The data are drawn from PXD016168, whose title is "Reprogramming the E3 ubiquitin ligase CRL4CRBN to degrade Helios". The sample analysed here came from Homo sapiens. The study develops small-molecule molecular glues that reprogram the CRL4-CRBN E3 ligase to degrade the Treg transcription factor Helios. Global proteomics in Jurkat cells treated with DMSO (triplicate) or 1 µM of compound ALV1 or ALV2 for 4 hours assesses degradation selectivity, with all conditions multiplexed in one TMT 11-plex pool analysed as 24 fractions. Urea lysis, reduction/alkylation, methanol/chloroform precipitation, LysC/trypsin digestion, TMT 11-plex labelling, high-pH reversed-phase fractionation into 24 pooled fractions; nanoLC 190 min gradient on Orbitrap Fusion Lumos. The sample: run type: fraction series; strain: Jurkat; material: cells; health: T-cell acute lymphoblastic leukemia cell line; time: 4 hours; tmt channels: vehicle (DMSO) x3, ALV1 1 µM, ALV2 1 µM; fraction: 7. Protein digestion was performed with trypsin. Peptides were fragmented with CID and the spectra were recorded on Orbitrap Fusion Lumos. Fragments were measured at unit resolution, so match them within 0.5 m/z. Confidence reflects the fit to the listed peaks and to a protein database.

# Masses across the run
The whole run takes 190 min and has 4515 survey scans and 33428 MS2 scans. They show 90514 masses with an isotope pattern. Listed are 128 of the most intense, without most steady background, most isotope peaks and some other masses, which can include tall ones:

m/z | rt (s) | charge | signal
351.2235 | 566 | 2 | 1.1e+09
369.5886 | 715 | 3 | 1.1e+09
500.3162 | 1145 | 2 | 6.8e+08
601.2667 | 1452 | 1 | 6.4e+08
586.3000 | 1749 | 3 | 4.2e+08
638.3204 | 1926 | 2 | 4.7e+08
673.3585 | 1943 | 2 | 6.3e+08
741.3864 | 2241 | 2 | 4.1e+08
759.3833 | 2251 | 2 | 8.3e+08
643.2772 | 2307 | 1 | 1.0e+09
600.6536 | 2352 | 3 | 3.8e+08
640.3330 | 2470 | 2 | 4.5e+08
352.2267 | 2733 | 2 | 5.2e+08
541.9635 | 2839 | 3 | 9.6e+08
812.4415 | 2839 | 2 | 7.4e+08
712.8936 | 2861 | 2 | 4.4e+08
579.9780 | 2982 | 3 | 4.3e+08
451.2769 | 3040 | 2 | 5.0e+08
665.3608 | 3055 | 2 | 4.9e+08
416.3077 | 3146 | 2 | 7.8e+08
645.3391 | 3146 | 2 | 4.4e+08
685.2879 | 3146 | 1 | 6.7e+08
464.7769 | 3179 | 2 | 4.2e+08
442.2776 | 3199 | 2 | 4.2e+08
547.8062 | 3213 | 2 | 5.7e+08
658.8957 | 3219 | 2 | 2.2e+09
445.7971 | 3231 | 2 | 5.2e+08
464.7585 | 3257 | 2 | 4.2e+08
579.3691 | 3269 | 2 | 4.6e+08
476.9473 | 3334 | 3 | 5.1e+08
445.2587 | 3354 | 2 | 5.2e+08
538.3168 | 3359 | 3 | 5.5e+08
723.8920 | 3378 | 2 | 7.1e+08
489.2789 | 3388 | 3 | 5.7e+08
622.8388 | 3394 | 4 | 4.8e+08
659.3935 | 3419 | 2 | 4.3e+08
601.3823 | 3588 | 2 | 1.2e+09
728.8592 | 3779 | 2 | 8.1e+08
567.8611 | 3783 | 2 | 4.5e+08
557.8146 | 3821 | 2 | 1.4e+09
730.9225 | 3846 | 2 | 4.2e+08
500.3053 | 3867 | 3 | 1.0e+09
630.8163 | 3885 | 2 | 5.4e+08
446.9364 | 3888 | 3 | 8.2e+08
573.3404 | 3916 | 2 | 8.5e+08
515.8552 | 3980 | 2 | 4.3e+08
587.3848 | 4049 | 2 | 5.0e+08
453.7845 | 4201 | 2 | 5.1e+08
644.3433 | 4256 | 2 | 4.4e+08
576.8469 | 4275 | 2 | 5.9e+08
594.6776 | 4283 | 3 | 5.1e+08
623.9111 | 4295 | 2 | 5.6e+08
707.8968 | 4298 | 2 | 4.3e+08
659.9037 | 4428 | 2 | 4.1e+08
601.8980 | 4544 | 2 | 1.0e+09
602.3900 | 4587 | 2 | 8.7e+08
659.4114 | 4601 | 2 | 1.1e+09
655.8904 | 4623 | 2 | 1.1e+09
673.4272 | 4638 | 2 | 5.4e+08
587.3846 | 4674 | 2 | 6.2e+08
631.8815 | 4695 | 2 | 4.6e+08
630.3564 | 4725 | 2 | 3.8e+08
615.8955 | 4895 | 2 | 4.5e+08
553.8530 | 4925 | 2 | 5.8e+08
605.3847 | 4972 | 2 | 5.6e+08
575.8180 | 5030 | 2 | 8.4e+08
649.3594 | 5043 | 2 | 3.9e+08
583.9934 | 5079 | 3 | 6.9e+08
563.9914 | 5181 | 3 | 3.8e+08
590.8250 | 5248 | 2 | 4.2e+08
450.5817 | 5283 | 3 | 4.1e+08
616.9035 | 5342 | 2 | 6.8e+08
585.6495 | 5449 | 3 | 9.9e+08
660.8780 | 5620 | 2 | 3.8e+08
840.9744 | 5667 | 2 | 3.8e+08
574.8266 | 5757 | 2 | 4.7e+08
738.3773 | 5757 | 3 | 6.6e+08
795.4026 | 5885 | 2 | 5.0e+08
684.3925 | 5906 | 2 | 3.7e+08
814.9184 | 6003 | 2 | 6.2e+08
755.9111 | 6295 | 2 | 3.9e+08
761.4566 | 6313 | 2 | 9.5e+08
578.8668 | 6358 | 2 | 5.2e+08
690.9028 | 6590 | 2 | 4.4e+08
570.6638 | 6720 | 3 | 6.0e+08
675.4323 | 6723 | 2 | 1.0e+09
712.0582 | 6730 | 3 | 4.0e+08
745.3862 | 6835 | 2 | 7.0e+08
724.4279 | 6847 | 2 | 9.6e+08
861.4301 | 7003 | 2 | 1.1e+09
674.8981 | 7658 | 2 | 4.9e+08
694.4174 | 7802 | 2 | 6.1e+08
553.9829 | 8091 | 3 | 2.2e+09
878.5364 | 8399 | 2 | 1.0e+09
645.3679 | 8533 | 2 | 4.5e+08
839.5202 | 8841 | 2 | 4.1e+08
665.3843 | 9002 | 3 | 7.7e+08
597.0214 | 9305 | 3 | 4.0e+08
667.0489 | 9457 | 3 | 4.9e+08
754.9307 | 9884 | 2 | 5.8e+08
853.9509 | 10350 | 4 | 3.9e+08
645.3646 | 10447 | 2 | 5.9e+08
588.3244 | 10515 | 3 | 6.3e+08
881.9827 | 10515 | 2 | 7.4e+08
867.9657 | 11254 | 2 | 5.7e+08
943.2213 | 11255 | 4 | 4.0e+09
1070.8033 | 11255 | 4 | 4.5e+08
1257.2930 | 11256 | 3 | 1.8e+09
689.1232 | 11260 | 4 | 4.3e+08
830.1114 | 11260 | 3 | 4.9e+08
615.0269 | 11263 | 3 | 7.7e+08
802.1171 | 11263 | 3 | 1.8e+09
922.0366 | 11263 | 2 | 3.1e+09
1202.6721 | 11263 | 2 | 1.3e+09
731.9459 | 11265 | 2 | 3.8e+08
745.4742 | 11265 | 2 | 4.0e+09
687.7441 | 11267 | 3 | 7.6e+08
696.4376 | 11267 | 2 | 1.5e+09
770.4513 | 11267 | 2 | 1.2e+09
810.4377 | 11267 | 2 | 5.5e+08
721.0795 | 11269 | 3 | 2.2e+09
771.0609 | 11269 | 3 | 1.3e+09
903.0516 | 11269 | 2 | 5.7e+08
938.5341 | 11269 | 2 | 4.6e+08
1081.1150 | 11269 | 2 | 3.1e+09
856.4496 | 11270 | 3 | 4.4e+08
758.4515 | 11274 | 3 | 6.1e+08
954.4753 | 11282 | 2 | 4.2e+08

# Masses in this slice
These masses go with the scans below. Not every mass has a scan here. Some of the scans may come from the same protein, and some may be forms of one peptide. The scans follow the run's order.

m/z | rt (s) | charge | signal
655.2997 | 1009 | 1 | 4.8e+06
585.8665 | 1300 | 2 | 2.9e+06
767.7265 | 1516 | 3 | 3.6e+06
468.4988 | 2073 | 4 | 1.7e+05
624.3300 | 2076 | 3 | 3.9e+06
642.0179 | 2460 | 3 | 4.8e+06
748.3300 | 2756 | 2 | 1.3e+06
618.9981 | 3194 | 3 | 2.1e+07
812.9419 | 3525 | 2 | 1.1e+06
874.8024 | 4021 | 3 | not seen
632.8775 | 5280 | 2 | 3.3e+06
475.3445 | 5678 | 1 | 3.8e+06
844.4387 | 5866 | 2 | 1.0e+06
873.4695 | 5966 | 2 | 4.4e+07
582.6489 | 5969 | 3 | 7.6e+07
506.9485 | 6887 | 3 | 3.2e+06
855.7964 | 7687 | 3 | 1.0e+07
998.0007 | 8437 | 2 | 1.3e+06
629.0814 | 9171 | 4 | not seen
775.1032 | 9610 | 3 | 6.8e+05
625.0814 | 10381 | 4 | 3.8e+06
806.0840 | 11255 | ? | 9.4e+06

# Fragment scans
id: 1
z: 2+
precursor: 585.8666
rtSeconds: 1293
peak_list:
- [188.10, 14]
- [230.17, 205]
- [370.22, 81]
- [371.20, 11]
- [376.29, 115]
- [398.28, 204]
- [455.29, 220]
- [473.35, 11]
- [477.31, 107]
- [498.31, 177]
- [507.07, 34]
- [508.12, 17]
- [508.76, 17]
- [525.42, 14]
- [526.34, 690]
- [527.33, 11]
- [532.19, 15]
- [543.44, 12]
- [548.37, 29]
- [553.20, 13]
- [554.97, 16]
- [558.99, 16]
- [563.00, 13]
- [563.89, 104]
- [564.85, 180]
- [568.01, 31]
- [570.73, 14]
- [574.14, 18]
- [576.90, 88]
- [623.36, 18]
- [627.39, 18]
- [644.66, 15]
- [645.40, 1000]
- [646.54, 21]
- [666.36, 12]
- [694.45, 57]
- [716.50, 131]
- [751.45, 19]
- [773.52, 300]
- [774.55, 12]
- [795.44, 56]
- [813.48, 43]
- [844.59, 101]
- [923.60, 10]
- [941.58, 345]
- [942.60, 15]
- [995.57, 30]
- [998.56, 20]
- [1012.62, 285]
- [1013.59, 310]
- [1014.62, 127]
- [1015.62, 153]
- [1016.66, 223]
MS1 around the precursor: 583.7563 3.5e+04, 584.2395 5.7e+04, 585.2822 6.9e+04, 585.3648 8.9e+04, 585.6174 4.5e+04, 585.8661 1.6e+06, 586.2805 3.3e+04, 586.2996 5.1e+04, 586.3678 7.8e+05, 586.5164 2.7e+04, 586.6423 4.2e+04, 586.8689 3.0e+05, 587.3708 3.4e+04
Explained peaks:
376.29	y1
477.31	y2
548.37	y3
645.40	y4
716.50	y5
773.52	y6
844.59	y7
398.28	b2
455.29	b3
526.34	b4
623.36	b5
694.45	b6
795.44	b7
370.22	a2
498.31	a4
576.90	precursor-H2O^2
527.33	b4 isotope
646.54	y4 isotope
774.55	y6 isotope
Possible peptides:
  [TMT6plex]-PAGAPATK[TMT6plex] | 90%
  [TMT6plex]-QAPAPTK[TMT6plex] | 5%

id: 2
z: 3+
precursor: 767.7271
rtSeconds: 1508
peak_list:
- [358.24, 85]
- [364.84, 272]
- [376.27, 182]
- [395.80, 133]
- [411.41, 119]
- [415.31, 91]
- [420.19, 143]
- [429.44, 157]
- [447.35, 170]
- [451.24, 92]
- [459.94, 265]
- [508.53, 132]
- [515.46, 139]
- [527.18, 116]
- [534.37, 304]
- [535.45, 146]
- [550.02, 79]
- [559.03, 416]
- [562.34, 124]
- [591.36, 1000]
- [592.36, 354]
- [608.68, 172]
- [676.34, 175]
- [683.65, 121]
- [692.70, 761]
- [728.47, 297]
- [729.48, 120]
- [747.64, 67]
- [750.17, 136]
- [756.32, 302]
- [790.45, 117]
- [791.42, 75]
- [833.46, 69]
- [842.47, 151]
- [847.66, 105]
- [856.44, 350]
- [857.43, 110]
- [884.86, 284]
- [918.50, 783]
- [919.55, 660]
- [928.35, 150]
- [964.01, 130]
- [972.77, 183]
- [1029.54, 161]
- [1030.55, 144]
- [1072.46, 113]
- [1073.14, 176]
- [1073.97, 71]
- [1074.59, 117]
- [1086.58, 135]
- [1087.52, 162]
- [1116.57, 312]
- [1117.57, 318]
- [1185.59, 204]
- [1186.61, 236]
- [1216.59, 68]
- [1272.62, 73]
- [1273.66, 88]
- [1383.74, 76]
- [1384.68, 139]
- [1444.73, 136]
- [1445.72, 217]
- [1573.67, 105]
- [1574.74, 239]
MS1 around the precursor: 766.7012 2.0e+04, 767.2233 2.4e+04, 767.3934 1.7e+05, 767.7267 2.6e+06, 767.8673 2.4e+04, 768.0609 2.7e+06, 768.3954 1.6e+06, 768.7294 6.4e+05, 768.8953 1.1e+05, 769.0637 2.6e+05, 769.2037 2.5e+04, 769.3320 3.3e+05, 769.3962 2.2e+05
Explained peaks:
376.27	y1
447.35	y2
534.37	y3
591.36	y4
728.47	y5
364.84	y5^2
1029.54	y8
515.46	y8^2
1116.57	y9
559.03	y9^2
608.68	y10^2
1383.74	y12
692.70	y12^2
756.32	y13^2
972.77	y17^2
358.24	b1
415.31	b2
562.34	b3
676.34	b4
790.45	b5
918.50	b6
459.94	b6^2
1086.58	b8
1185.59	b9
1272.62	b10
1444.73	b12
1573.67	b13
884.86	b15^2
928.35	b16^2
550.02	y9-H2O^2
747.64	y13-H2O^2
535.45	y3 isotope
592.36	y4 isotope
729.48	y5 isotope
791.42	b5 isotope
Possible peptides:
  [TMT6plex]-QGFNNQPAVSGDEHGSAK[TMT6plex] | 99%
From: Mediator of RNA polymerase II transcription subunit 12 (MED12, Q93074)

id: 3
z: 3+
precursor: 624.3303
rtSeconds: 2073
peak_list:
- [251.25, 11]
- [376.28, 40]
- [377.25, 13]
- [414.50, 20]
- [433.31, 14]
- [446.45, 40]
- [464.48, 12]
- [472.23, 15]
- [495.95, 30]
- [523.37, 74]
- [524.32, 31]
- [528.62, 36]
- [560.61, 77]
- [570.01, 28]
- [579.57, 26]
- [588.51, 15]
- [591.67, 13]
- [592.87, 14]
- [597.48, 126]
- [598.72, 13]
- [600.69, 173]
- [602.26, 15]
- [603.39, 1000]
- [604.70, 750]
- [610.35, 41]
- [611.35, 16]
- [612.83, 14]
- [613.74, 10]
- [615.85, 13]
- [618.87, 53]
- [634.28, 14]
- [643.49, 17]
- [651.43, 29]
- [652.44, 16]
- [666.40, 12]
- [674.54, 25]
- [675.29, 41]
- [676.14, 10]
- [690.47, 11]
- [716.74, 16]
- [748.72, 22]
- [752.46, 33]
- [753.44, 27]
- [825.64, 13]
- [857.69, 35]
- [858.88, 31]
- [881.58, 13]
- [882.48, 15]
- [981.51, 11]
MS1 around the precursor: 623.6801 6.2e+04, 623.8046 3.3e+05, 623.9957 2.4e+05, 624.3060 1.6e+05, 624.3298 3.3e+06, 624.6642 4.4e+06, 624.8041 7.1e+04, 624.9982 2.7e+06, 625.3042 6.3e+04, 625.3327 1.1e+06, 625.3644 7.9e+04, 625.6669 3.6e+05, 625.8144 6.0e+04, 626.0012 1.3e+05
Explained peaks:
376.28	y1
523.37	y2
651.43	y3
752.46	y4
446.45	b5^2
495.95	b6^2
560.61	b7^2
748.72	b10^2
603.39	y8-H2O^2
377.25	y1 isotope
524.32	y2 isotope
Possible peptides:
  [TMT6plex]-RDM[Oxidation]NEVETQFK[TMT6plex] | 99%
From: Endoplasmic reticulum aminopeptidase 1 (ERAP1, Q9NZ08)

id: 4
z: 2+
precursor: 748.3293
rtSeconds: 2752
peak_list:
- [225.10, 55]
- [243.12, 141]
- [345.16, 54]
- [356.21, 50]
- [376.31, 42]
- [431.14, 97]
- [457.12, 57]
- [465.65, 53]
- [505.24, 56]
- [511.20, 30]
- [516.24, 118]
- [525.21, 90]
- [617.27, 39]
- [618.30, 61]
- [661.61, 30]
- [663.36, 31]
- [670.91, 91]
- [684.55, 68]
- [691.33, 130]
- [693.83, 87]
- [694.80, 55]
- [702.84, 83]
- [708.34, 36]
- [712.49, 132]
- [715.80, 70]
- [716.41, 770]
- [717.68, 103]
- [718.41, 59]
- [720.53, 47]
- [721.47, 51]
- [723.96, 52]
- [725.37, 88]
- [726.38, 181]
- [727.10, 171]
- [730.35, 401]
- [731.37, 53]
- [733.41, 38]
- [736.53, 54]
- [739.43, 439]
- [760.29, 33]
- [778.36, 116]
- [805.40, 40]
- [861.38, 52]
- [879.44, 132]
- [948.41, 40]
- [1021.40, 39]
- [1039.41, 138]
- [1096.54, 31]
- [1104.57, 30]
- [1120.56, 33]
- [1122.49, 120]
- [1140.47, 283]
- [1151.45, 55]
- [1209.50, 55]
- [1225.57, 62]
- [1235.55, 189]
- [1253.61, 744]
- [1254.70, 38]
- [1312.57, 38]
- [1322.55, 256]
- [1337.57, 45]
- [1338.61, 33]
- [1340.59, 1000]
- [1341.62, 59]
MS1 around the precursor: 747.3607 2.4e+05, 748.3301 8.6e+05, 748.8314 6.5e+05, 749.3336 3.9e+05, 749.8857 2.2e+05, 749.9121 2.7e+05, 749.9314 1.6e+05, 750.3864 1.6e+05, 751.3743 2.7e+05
Explained peaks:
243.12	y2
356.21	y3
457.12	y4
617.27	y5
718.41	y6
805.40	y7
1151.45	y9
345.16	b1
505.24	b2
691.33	b3
778.36	b4
879.44	b5
1039.41	b6
1140.47	b7
1253.61	b8
1340.59	b9
225.10	y2-H2O
760.29	b4-H2O
861.38	b5-H2O
1021.40	b6-H2O
1122.49	b7-H2O
1235.55	b8-H2O
1322.55	b9-H2O
663.36	a3
1225.57	a8
1312.57	a9
739.43	precursor-H2O^2
1254.70	b8 isotope
1341.62	b9 isotope
Possible peptides:
  [TMT6plex]-DC[Carbamidomethyl]WSTC[Carbamidomethyl]TLSH | 99%
From: Zinc finger CCCH-type antiviral protein 1-like (ZC3HAV1L, Q96H79)

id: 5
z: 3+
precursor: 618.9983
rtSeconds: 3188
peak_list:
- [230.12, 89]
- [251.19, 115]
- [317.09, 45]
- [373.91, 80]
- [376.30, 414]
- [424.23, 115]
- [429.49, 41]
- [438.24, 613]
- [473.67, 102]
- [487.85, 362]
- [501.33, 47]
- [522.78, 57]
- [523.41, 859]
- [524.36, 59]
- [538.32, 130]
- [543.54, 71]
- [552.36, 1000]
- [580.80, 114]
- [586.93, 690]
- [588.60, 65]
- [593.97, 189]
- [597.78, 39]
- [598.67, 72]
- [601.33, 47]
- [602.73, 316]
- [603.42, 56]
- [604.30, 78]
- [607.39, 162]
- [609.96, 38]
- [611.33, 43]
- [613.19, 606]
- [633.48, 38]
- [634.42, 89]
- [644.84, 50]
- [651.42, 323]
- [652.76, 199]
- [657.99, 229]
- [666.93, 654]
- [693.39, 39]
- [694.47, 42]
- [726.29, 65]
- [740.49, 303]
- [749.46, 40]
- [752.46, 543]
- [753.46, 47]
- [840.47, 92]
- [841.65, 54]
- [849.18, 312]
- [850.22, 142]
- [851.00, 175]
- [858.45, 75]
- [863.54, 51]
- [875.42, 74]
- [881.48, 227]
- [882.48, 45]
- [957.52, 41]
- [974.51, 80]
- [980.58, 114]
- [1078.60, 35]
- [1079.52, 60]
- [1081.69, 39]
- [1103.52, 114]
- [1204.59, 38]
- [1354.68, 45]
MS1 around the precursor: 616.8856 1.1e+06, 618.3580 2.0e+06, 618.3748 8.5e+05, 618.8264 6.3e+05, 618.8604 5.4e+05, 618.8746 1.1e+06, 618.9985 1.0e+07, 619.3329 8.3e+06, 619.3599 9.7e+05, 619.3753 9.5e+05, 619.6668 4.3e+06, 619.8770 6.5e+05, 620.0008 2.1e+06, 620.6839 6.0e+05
Relative to scan 3, this peptide measures about 16.00 Da lighter. The peaks in common include that scan's y1, y2, y3 and y4. Shifted by that mass, divided by the ion's charge: that scan's b5^2 to 438.24, b6^2 to 487.85, b7^2 to 552.36, b10^2 to 740.49.
Explained peaks:
376.30	y1
523.41	y2
651.42	y3
752.46	y4
881.48	y5
980.58	y6
1354.68	y9
501.33	b2
251.19	b2^2
373.91	b4^2
875.42	b5
438.24	b5^2
974.51	b6
487.85	b6^2
1103.52	b7
552.36	b7^2
1204.59	b8
602.73	b8^2
666.93	b9^2
740.49	b10^2
633.48	y3-H2O
634.42	y3-NH3
863.54	y5-H2O
858.45	b5-NH3
957.52	b6-NH3
593.97	b8-H2O^2
657.99	b9-H2O^2
613.19	precursor-H2O^3
524.36	y2 isotope
753.46	y4 isotope
882.48	y5 isotope
Possible peptides:
  [TMT6plex]-RDMNEVETQFK[TMT6plex] | 99%
From: Endoplasmic reticulum aminopeptidase 1 (ERAP1, Q9NZ08)

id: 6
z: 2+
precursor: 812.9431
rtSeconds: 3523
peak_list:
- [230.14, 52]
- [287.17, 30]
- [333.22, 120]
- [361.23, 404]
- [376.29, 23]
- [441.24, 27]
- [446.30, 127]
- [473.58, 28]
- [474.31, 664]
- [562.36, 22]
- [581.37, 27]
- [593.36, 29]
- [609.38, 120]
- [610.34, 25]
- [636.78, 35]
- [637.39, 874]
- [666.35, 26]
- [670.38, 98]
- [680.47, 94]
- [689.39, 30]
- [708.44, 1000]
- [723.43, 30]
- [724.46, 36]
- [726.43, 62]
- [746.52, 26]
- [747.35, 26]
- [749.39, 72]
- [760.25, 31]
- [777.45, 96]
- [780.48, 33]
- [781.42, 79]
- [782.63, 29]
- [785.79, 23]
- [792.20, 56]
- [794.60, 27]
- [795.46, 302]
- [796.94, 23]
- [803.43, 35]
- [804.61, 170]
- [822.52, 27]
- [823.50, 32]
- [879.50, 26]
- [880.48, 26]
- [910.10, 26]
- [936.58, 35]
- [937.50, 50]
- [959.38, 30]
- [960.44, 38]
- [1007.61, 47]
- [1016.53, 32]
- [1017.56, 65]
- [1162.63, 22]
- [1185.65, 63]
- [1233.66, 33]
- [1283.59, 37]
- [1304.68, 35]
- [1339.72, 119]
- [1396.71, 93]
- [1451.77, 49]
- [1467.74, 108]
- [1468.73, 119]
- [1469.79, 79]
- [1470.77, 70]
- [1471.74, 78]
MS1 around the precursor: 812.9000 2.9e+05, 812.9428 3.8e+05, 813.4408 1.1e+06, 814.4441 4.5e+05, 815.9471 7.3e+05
Explained peaks:
689.39	y7
746.52	y8
803.43	y9
959.38	y11
1016.53	y12
287.17	b1
441.24	b3
609.38	b5
666.35	b6
723.43	b7
822.52	b8
879.50	b9
936.58	b10
376.29	y3-NH3
446.30	y4-H2O
581.37	a5
610.34	b5 isotope
Possible peptides:
  [TMT6plex]-GPGPAGGVGGPGAAAFR | 90%
From: SWI/SNF-related matrix-associated actin-dependent regulator of chromatin subfamily D member 2 (SMARCD2, Q92925)

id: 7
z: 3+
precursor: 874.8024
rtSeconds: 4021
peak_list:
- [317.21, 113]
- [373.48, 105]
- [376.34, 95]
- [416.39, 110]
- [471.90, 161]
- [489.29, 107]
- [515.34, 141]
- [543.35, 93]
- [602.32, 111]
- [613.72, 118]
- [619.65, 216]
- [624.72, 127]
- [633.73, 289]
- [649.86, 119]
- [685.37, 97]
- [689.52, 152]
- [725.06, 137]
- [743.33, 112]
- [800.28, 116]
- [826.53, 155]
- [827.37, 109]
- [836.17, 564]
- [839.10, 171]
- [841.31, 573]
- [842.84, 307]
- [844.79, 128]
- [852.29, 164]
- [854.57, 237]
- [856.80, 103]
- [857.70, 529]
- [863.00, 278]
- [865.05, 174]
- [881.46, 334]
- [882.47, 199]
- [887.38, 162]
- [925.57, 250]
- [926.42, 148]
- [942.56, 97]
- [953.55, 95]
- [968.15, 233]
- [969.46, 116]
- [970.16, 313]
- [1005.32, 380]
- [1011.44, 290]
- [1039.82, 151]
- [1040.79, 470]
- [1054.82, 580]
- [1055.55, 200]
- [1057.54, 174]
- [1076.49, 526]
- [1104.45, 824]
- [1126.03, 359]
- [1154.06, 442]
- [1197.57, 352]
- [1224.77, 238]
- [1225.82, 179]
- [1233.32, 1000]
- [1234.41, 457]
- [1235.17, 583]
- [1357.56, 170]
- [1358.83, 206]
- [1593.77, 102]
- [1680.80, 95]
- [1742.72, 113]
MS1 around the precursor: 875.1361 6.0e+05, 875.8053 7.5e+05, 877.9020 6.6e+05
Explained peaks:
543.35	y5
685.37	y7
881.46	y9
1197.57	y13
1357.56	y14
1680.80	y17
841.31	y17^2
1054.82	y21^2
1104.45	y22^2
1154.06	y23^2
317.21	b1
416.39	b2
515.34	b3
602.32	b4
689.52	b5
942.56	b7
471.90	b7^2
633.73	b10^2
836.17	b14^2
969.46	b17^2
1005.32	b18^2
1040.79	b19^2
1076.49	b20^2
1126.03	b21^2
1224.77	b23^2
925.57	b7-NH3
1039.82	y11 or b8
882.47	y9 isotope
926.42	b7-NH3 isotope
Possible peptides:
  [TMT6plex]-SVVSSPRPPEC[Carbamidomethyl]SASAPVAAAVPTR | 99%
From: Coiled-coil alpha-helical rod protein 1 (CCHCR1, Q8TD31)

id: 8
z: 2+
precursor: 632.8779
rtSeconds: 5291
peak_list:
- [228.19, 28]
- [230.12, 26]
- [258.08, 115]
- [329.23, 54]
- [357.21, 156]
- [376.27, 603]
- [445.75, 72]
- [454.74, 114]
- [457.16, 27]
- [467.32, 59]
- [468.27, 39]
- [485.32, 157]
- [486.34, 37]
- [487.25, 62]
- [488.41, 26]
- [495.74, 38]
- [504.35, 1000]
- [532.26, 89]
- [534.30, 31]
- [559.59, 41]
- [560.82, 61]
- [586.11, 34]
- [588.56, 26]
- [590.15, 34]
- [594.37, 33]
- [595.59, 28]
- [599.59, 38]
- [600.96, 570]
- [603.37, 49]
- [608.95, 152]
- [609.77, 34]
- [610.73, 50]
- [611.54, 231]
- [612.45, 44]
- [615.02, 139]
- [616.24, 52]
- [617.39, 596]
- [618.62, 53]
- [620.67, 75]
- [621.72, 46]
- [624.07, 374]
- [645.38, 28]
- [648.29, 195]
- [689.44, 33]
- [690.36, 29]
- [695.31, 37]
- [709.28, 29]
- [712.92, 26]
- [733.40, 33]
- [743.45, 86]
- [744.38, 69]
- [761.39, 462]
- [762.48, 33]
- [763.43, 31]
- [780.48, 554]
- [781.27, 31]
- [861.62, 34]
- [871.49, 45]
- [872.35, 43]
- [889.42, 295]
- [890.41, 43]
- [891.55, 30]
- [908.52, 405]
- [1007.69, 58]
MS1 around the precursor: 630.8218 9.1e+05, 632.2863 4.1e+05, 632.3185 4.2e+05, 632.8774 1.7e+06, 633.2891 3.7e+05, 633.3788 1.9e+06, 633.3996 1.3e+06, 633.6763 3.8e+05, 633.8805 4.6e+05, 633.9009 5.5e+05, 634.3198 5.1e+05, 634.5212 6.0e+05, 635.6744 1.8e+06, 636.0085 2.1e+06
Explained peaks:
376.27	y1
504.35	y2
617.39	y3
780.48	y4
908.52	y5
454.74	y5^2
1007.69	y6
560.82	y7^2
258.08	b3
357.21	b4
485.32	b5
648.29	b6
761.39	b7
889.42	b8
487.25	y2-NH3
467.32	b5-H2O
743.45	b7-H2O
871.49	b8-H2O
230.12	a3
329.23	a4
733.40	a7
624.07	precursor-H2O^2
488.41	y2-NH3 isotope
890.41	b8 isotope
Possible peptides:
  SGIVQYLQK[TMT6plex] | 99%
From: Endoplasmic reticulum aminopeptidase 1 (ERAP1, Q9NZ08)

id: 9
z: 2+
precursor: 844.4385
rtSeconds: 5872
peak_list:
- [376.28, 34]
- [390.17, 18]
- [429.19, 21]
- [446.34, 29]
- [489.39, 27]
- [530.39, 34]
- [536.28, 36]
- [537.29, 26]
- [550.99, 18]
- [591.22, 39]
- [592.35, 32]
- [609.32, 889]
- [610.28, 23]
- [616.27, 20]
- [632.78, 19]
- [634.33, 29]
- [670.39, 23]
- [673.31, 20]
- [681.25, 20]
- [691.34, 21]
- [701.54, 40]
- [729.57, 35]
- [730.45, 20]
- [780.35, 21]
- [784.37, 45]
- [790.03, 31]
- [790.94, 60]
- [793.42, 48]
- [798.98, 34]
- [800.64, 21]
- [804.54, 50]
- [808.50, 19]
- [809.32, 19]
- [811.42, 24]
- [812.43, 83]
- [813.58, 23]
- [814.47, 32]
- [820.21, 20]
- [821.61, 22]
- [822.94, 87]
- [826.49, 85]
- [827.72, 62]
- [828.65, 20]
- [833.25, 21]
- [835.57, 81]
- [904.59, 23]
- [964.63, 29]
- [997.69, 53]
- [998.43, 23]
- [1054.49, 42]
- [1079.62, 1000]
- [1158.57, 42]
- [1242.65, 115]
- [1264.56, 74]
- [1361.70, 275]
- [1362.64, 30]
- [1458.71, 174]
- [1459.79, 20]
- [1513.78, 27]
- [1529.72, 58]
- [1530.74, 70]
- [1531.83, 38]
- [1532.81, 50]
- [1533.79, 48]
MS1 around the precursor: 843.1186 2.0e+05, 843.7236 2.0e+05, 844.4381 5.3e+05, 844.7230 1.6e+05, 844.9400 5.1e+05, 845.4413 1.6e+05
Explained peaks:
446.34	y4
609.32	y5
1054.49	y9
1264.56	y11
1361.70	y12
634.33	b4
691.34	b5
804.54	b6
964.63	b7
1079.62	b8
1242.65	b9
1513.78	b12
429.19	y4-NH3
591.22	y5-H2O
835.57	precursor-H2O^2
610.28	y5 isotope
1362.64	y12 isotope
Possible peptides:
  [TMT6plex]-PPPLGLC[Carbamidomethyl]DYPSSR | 99%
From: Tubulin--tyrosine ligase-like protein 12 (TTLL12, Q14166)

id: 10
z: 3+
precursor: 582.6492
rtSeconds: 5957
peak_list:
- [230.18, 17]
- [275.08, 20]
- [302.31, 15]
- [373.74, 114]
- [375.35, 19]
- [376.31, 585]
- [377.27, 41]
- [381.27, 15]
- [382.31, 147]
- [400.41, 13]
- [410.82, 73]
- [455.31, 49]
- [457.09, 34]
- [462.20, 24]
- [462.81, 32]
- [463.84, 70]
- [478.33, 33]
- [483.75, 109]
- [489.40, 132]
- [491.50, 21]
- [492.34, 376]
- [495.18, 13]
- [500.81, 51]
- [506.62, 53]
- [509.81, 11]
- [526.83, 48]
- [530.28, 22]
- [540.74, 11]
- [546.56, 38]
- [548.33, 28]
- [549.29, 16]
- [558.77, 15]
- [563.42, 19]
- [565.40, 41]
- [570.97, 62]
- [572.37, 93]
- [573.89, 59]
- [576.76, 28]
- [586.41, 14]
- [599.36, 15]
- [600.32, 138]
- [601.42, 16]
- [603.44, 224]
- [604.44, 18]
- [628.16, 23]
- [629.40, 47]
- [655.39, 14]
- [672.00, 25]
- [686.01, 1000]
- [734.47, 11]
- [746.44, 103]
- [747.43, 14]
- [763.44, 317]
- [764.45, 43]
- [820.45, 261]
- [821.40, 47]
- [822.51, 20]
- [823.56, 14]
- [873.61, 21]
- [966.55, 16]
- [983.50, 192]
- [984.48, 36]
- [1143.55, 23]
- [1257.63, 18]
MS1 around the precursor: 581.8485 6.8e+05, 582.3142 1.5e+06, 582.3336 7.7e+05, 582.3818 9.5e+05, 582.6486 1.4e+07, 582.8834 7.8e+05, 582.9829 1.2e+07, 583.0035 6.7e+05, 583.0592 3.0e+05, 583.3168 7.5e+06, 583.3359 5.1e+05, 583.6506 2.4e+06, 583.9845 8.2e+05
Explained peaks:
376.31	y1
489.40	y2
603.44	y3
463.84	y5^2
573.89	y7^2
600.32	b4
820.45	b6
410.82	b6^2
1143.55	b8
1257.63	b9
629.40	b9^2
686.01	b10^2
746.44	y4-NH3
382.31	b5^2 or y4^2
492.34	y6^2 or b7^2
572.37	b8^2 or a4
763.44	y4 or b5
983.50	y6 or b7
576.76	precursor-H2O^3
377.27	y1 isotope
601.42	b4 isotope
604.44	y3 isotope
747.43	y4-NH3 isotope
821.40	b6 isotope
Possible peptides:
  [TMT6plex]-GEALYGYC[Carbamidomethyl]NLK[TMT6plex] | 99%
From: Zinc finger CCCH-type antiviral protein 1-like (ZC3HAV1L, Q96H79)

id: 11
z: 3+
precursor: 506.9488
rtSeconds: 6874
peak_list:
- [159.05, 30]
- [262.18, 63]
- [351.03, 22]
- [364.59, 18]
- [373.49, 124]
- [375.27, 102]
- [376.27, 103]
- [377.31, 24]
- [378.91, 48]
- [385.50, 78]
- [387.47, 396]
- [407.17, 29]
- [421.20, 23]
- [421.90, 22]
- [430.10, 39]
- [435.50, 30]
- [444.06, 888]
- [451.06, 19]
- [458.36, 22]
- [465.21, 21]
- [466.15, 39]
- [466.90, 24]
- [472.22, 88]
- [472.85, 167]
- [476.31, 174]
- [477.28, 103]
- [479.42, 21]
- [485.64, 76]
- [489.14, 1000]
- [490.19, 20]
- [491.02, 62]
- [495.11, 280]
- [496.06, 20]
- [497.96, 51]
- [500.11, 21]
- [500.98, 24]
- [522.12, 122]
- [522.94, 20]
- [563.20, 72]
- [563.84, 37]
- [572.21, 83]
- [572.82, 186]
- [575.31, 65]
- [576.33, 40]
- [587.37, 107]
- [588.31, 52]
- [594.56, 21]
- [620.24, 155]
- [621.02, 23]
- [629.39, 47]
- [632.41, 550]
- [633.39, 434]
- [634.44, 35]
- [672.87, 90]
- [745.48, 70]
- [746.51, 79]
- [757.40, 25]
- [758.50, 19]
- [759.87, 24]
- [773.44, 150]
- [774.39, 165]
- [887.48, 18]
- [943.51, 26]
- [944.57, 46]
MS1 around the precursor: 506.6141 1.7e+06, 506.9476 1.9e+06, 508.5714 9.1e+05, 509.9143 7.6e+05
Explained peaks:
262.18	y2
375.27	y3
476.31	y4
575.31	y5
632.41	y6
745.48	y7
373.49	y7^2
774.39	b4
887.48	b5
444.06	b5^2
944.57	b6
472.85	b6^2
572.82	b8^2
629.39	b9^2
672.87	b10^2
757.40	b4-NH3
620.24	b9-H2O^2
522.12	b7^2 or y9-NH3^2
159.05	imm. W
Possible peptides:
  [TMT6plex]-DN[Deamidated]QWLGVTLSR | 50%
  [TMT6plex]-DNQWLGVTLSR picked at isotope +1 | 30%
  [TMT6plex]-DNQ[Deamidated]WLGVTLSR | 10%
From: Integrin alpha-4 (ITGA4, P13612)

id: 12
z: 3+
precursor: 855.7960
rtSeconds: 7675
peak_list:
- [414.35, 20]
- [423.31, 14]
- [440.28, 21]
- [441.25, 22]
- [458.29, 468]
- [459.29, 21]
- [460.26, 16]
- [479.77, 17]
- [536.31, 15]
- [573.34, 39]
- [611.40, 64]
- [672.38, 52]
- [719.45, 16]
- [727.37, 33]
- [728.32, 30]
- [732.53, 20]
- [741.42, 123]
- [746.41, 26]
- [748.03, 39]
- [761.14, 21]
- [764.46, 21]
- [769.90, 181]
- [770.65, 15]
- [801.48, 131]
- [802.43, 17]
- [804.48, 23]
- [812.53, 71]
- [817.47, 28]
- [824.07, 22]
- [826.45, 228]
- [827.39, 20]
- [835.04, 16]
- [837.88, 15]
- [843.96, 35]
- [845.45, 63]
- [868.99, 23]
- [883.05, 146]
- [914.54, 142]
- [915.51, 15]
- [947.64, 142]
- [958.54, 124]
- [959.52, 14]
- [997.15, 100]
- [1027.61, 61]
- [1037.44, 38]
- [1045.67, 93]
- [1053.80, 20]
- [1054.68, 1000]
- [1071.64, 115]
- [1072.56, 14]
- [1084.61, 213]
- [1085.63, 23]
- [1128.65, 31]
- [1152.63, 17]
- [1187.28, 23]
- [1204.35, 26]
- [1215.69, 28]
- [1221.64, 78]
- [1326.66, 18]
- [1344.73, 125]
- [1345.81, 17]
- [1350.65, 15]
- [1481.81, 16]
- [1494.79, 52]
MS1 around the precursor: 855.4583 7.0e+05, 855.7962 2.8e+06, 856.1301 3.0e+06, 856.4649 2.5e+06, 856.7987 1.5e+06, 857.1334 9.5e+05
Explained peaks:
458.29	y4
573.34	y5
672.38	y6
801.48	y7
914.54	y8
1027.61	y9
1084.61	y10
1221.64	y11
611.40	y11^2
1494.79	y14
748.03	y14^2
804.48	y15^2
746.41	b5
845.45	b6
958.54	b7
1071.64	b8
1128.65	b9
1215.69	b10
1344.73	b11
1481.81	b12
741.42	b12^2
769.90	b13^2
826.45	b14^2
883.05	b15^2
947.64	b16^2
997.15	b17^2
1054.68	b18^2
440.28	y4-H2O
441.25	y4-NH3
1045.67	b18-H2O^2
1187.28	b21-H2O^2
459.29	y4 isotope
802.43	y7 isotope
915.51	y8 isotope
959.52	b7 isotope
1072.56	b8 isotope
1085.63	y10 isotope
1345.81	b11 isotope
Possible peptides:
  [TMT6plex]-TEQGTVLIGSEHGLIEVDPVSR | 99%
From: Elongator complex protein 1 (ELP1, O95163)

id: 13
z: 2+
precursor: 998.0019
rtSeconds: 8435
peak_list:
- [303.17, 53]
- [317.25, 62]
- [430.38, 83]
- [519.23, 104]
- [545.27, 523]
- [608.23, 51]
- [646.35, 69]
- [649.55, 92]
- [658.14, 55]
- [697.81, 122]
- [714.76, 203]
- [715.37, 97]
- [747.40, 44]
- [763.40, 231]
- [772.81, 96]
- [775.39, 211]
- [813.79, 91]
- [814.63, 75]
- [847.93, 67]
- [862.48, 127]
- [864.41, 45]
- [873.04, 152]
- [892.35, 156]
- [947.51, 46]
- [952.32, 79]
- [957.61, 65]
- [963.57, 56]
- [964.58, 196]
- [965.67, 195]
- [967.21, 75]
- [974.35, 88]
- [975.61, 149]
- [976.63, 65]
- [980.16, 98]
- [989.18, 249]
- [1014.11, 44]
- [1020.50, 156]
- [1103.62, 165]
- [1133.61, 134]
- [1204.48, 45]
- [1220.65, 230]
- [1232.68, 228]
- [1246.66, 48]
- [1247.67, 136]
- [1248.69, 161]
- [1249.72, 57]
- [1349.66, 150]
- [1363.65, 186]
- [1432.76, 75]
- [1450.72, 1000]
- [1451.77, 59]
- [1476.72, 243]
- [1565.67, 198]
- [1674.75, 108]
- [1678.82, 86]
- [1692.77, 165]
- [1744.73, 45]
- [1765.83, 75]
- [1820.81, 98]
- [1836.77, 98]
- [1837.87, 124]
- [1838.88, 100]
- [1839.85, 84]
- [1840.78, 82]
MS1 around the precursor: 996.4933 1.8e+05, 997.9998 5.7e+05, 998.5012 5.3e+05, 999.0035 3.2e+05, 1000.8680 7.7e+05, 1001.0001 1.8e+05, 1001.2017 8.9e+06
Explained peaks:
303.17	y2
519.23	y4
763.40	y6
892.35	y7
1020.50	y8
1133.61	y9
1220.65	y10
1349.66	y11
1450.72	y12
1565.67	y13
1678.82	y14
317.25	b1
430.38	b2
545.27	b3
646.35	b4
775.39	b5
862.48	b6
975.61	b7
1103.62	b8
1232.68	b9
1363.65	b10
1476.72	b11
1692.77	b13
1820.81	b14
1432.76	y12-H2O
957.61	b7-H2O
1674.75	b13-H2O
747.40	a5
947.51	a7
989.18	precursor-H2O^2
976.63	b7 isotope
1451.77	y12 isotope
Possible peptides:
  [TMT6plex]-SLDTESLQEMISEQR | 99%
From: E3 ubiquitin-protein ligase LRSAM1 (LRSAM1, Q6UWE0)

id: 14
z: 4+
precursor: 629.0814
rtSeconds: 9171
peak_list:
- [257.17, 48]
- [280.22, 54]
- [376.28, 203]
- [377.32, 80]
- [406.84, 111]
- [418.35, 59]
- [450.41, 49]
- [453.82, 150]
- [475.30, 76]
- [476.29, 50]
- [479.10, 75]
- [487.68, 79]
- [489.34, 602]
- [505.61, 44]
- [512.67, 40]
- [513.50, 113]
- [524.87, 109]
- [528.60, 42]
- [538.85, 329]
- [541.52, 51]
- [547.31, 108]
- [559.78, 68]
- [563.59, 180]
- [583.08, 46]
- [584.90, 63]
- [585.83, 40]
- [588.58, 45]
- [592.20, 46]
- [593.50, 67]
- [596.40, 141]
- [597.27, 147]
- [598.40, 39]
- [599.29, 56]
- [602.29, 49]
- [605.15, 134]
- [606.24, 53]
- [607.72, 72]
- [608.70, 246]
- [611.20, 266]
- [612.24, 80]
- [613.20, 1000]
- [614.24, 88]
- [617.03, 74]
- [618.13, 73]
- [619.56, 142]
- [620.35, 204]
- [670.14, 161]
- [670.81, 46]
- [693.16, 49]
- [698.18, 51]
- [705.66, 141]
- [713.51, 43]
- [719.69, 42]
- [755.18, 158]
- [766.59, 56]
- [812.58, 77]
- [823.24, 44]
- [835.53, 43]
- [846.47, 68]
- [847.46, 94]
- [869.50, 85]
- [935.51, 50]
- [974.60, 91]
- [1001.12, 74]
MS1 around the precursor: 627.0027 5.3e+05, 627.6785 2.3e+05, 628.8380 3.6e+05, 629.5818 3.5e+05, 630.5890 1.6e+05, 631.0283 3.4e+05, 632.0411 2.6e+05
Explained peaks:
376.28	y1
513.50	y2
693.16	y9^2
766.59	y10^2
823.24	y11^2
869.50	b5
1001.12	b14^2
619.56	y8-H2O^2
599.29	a3
Possible peptides:
  [TMT6plex]-M[Oxidation]SYLELM[Oxidation]EHPFFTLHK[TMT6plex] | 90%
From: Dual specificity mitogen-activated protein kinase kinase 3 (MAP2K3, P46734)

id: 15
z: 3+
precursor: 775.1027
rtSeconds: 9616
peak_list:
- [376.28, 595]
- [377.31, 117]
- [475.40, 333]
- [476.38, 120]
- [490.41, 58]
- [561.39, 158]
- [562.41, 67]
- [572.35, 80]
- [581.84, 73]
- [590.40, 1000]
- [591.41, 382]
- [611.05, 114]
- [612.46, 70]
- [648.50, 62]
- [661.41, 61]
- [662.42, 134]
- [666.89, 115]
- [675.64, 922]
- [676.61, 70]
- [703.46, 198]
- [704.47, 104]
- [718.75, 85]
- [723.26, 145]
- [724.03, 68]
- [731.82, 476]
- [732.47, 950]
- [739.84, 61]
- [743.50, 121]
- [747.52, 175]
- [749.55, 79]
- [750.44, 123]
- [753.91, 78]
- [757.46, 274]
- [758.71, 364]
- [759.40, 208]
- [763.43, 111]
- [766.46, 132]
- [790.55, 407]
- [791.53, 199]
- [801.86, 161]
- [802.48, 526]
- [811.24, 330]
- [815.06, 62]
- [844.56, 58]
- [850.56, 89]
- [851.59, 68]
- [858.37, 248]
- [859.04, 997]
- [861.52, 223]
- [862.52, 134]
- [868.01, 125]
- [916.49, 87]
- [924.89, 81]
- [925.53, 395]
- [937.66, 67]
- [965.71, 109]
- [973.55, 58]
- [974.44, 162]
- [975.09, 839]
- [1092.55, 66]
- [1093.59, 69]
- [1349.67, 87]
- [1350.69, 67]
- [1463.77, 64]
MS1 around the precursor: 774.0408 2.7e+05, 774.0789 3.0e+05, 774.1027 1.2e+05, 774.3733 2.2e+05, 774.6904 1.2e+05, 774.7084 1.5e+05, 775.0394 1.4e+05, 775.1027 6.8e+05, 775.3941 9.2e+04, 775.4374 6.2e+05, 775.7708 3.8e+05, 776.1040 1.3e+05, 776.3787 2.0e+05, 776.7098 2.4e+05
Explained peaks:
376.28	y1
475.40	y2
590.40	y3
703.46	y4
790.55	y5
861.52	y6
490.41	b2
561.39	b3
648.50	b4
749.55	b5
850.56	b6
1092.55	b8
611.05	b9^2
1349.67	b10
675.64	b10^2
731.82	b11^2
811.24	b13^2
924.89	b15^2
572.35	y3-H2O
844.56	y6-NH3
758.71	b12-H2O^2
801.86	b13-H2O^2
965.71	b16-H2O^2 or y16-NH3^2
476.38	y2 isotope
562.41	b3 isotope
591.41	y3 isotope
704.47	y4 isotope
791.53	y5 isotope
862.52	y6 isotope
1350.69	b10 isotope
Possible peptides:
  [TMT6plex]-FLASTTNQQEIASLDVK[TMT6plex] | 99%
From: SWI/SNF-related matrix-associated actin-dependent regulator of chromatin subfamily D member 2 (SMARCD2, Q92925)

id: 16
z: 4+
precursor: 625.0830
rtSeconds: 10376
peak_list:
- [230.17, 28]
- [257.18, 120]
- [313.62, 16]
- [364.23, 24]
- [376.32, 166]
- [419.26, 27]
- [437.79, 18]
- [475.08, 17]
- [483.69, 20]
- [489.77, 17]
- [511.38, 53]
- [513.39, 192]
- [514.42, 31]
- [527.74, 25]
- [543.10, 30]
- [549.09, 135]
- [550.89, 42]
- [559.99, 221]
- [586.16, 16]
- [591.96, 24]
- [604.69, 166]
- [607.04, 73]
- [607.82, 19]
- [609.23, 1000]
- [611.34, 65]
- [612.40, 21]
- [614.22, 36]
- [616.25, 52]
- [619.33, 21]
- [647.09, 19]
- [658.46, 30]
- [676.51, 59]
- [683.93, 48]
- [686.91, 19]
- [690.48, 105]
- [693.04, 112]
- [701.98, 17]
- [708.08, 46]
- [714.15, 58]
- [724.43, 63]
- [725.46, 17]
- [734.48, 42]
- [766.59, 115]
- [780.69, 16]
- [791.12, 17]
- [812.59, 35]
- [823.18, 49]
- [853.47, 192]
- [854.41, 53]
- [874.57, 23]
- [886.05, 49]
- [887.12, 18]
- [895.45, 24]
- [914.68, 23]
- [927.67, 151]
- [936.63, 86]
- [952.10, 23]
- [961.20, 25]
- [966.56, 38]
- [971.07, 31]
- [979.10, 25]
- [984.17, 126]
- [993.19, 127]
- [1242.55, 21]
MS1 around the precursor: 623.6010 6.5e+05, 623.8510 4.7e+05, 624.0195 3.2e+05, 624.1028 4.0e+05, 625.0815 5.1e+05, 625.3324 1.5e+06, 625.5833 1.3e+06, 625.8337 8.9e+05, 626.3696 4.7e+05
Relative to scan 14, the neutral mass is about 15.99 Da lighter. Recurring here: scan 14's y1, y2, y9^2, y10^2 and y11^2. Moved by the same mass, divided by the ion's charge: scan 14's b5 to 853.47, b14^2 to 993.19.
Explained peaks:
376.32	y1
513.39	y2
257.18	y2^2
364.23	y4^2
874.57	y5
559.99	y7^2
693.04	y9^2
766.59	y10^2
823.18	y11^2
549.09	y11^3
611.34	b3
724.43	b4
853.47	b5
966.56	b6
1242.55	b8
690.48	b9^2
812.59	b11^2
886.05	b12^2
936.63	b13^2
993.19	b14^2
927.67	b13-H2O^2
984.17	b14-H2O^2
514.42	y2 isotope
612.40	b3 isotope
725.46	b4 isotope
854.41	b5 isotope
Possible peptides:
  [TMT6plex]-MSYLELM[Oxidation]EHPFFTLHK[TMT6plex] | 99%
From: Dual specificity mitogen-activated protein kinase kinase 3 (MAP2K3, P46734)

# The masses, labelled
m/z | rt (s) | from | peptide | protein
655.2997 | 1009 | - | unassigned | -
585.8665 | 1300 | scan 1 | [TMT6plex]-PAGAPATK[TMT6plex] | -
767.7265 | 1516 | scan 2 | [TMT6plex]-QGFNNQPAVSGDEHGSAK[TMT6plex] | MED12
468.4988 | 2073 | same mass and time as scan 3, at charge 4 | [TMT6plex]-RDM[Oxidation]NEVETQFK[TMT6plex] | ERAP1
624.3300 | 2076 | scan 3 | [TMT6plex]-RDM[Oxidation]NEVETQFK[TMT6plex] | ERAP1
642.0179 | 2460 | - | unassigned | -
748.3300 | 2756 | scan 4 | [TMT6plex]-DC[Carbamidomethyl]WSTC[Carbamidomethyl]TLSH | ZC3HAV1L
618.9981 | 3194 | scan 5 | [TMT6plex]-RDMNEVETQFK[TMT6plex] | ERAP1
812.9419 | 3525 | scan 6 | [TMT6plex]-GPGPAGGVGGPGAAAFR | SMARCD2
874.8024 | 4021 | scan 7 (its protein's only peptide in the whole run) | [TMT6plex]-SVVSSPRPPEC[Carbamidomethyl]SASAPVAAAVPTR | CCHCR1 (rests on one peptide)
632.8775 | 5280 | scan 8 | SGIVQYLQK[TMT6plex] | ERAP1
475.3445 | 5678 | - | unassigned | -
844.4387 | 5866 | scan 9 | [TMT6plex]-PPPLGLC[Carbamidomethyl]DYPSSR | TTLL12
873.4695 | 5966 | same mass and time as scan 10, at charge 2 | [TMT6plex]-GEALYGYC[Carbamidomethyl]NLK[TMT6plex] | ZC3HAV1L
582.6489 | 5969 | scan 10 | [TMT6plex]-GEALYGYC[Carbamidomethyl]NLK[TMT6plex] | ZC3HAV1L
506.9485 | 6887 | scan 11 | [TMT6plex]-DN[Deamidated]QWLGVTLSR (uncertain) | ITGA4
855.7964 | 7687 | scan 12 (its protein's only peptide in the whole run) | [TMT6plex]-TEQGTVLIGSEHGLIEVDPVSR | ELP1 (rests on one peptide)
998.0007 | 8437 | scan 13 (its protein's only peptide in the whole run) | [TMT6plex]-SLDTESLQEMISEQR | LRSAM1 (rests on one peptide)
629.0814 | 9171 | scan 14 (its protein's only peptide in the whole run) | [TMT6plex]-M[Oxidation]SYLELM[Oxidation]EHPFFTLHK[TMT6plex] | MAP2K3 (rests on one peptide)
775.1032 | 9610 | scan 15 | [TMT6plex]-FLASTTNQQEIASLDVK[TMT6plex] | SMARCD2
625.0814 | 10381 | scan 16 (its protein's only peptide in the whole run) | [TMT6plex]-MSYLELM[Oxidation]EHPFFTLHK[TMT6plex] | MAP2K3 (rests on one peptide)
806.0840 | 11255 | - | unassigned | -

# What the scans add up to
- Scans 3, 5 and 8: 2 peptides of Endoplasmic reticulum aminopeptidase 1 (ERAP1, Q9NZ08). These scans cover residues 459-467 and 690-700 of its 941 residues.
- Scans 4 and 10: 2 peptides of Zinc finger CCCH-type antiviral protein 1-like (ZC3HAV1L, Q96H79). These scans cover residues 120-129 and 175-185 of its 300 residues.
- Scans 6 and 15: 2 peptides of SWI/SNF-related matrix-associated actin-dependent regulator of chromatin subfamily D member 2 (SMARCD2, Q92925). These scans cover residues 44-60 and 423-439 of its 531 residues.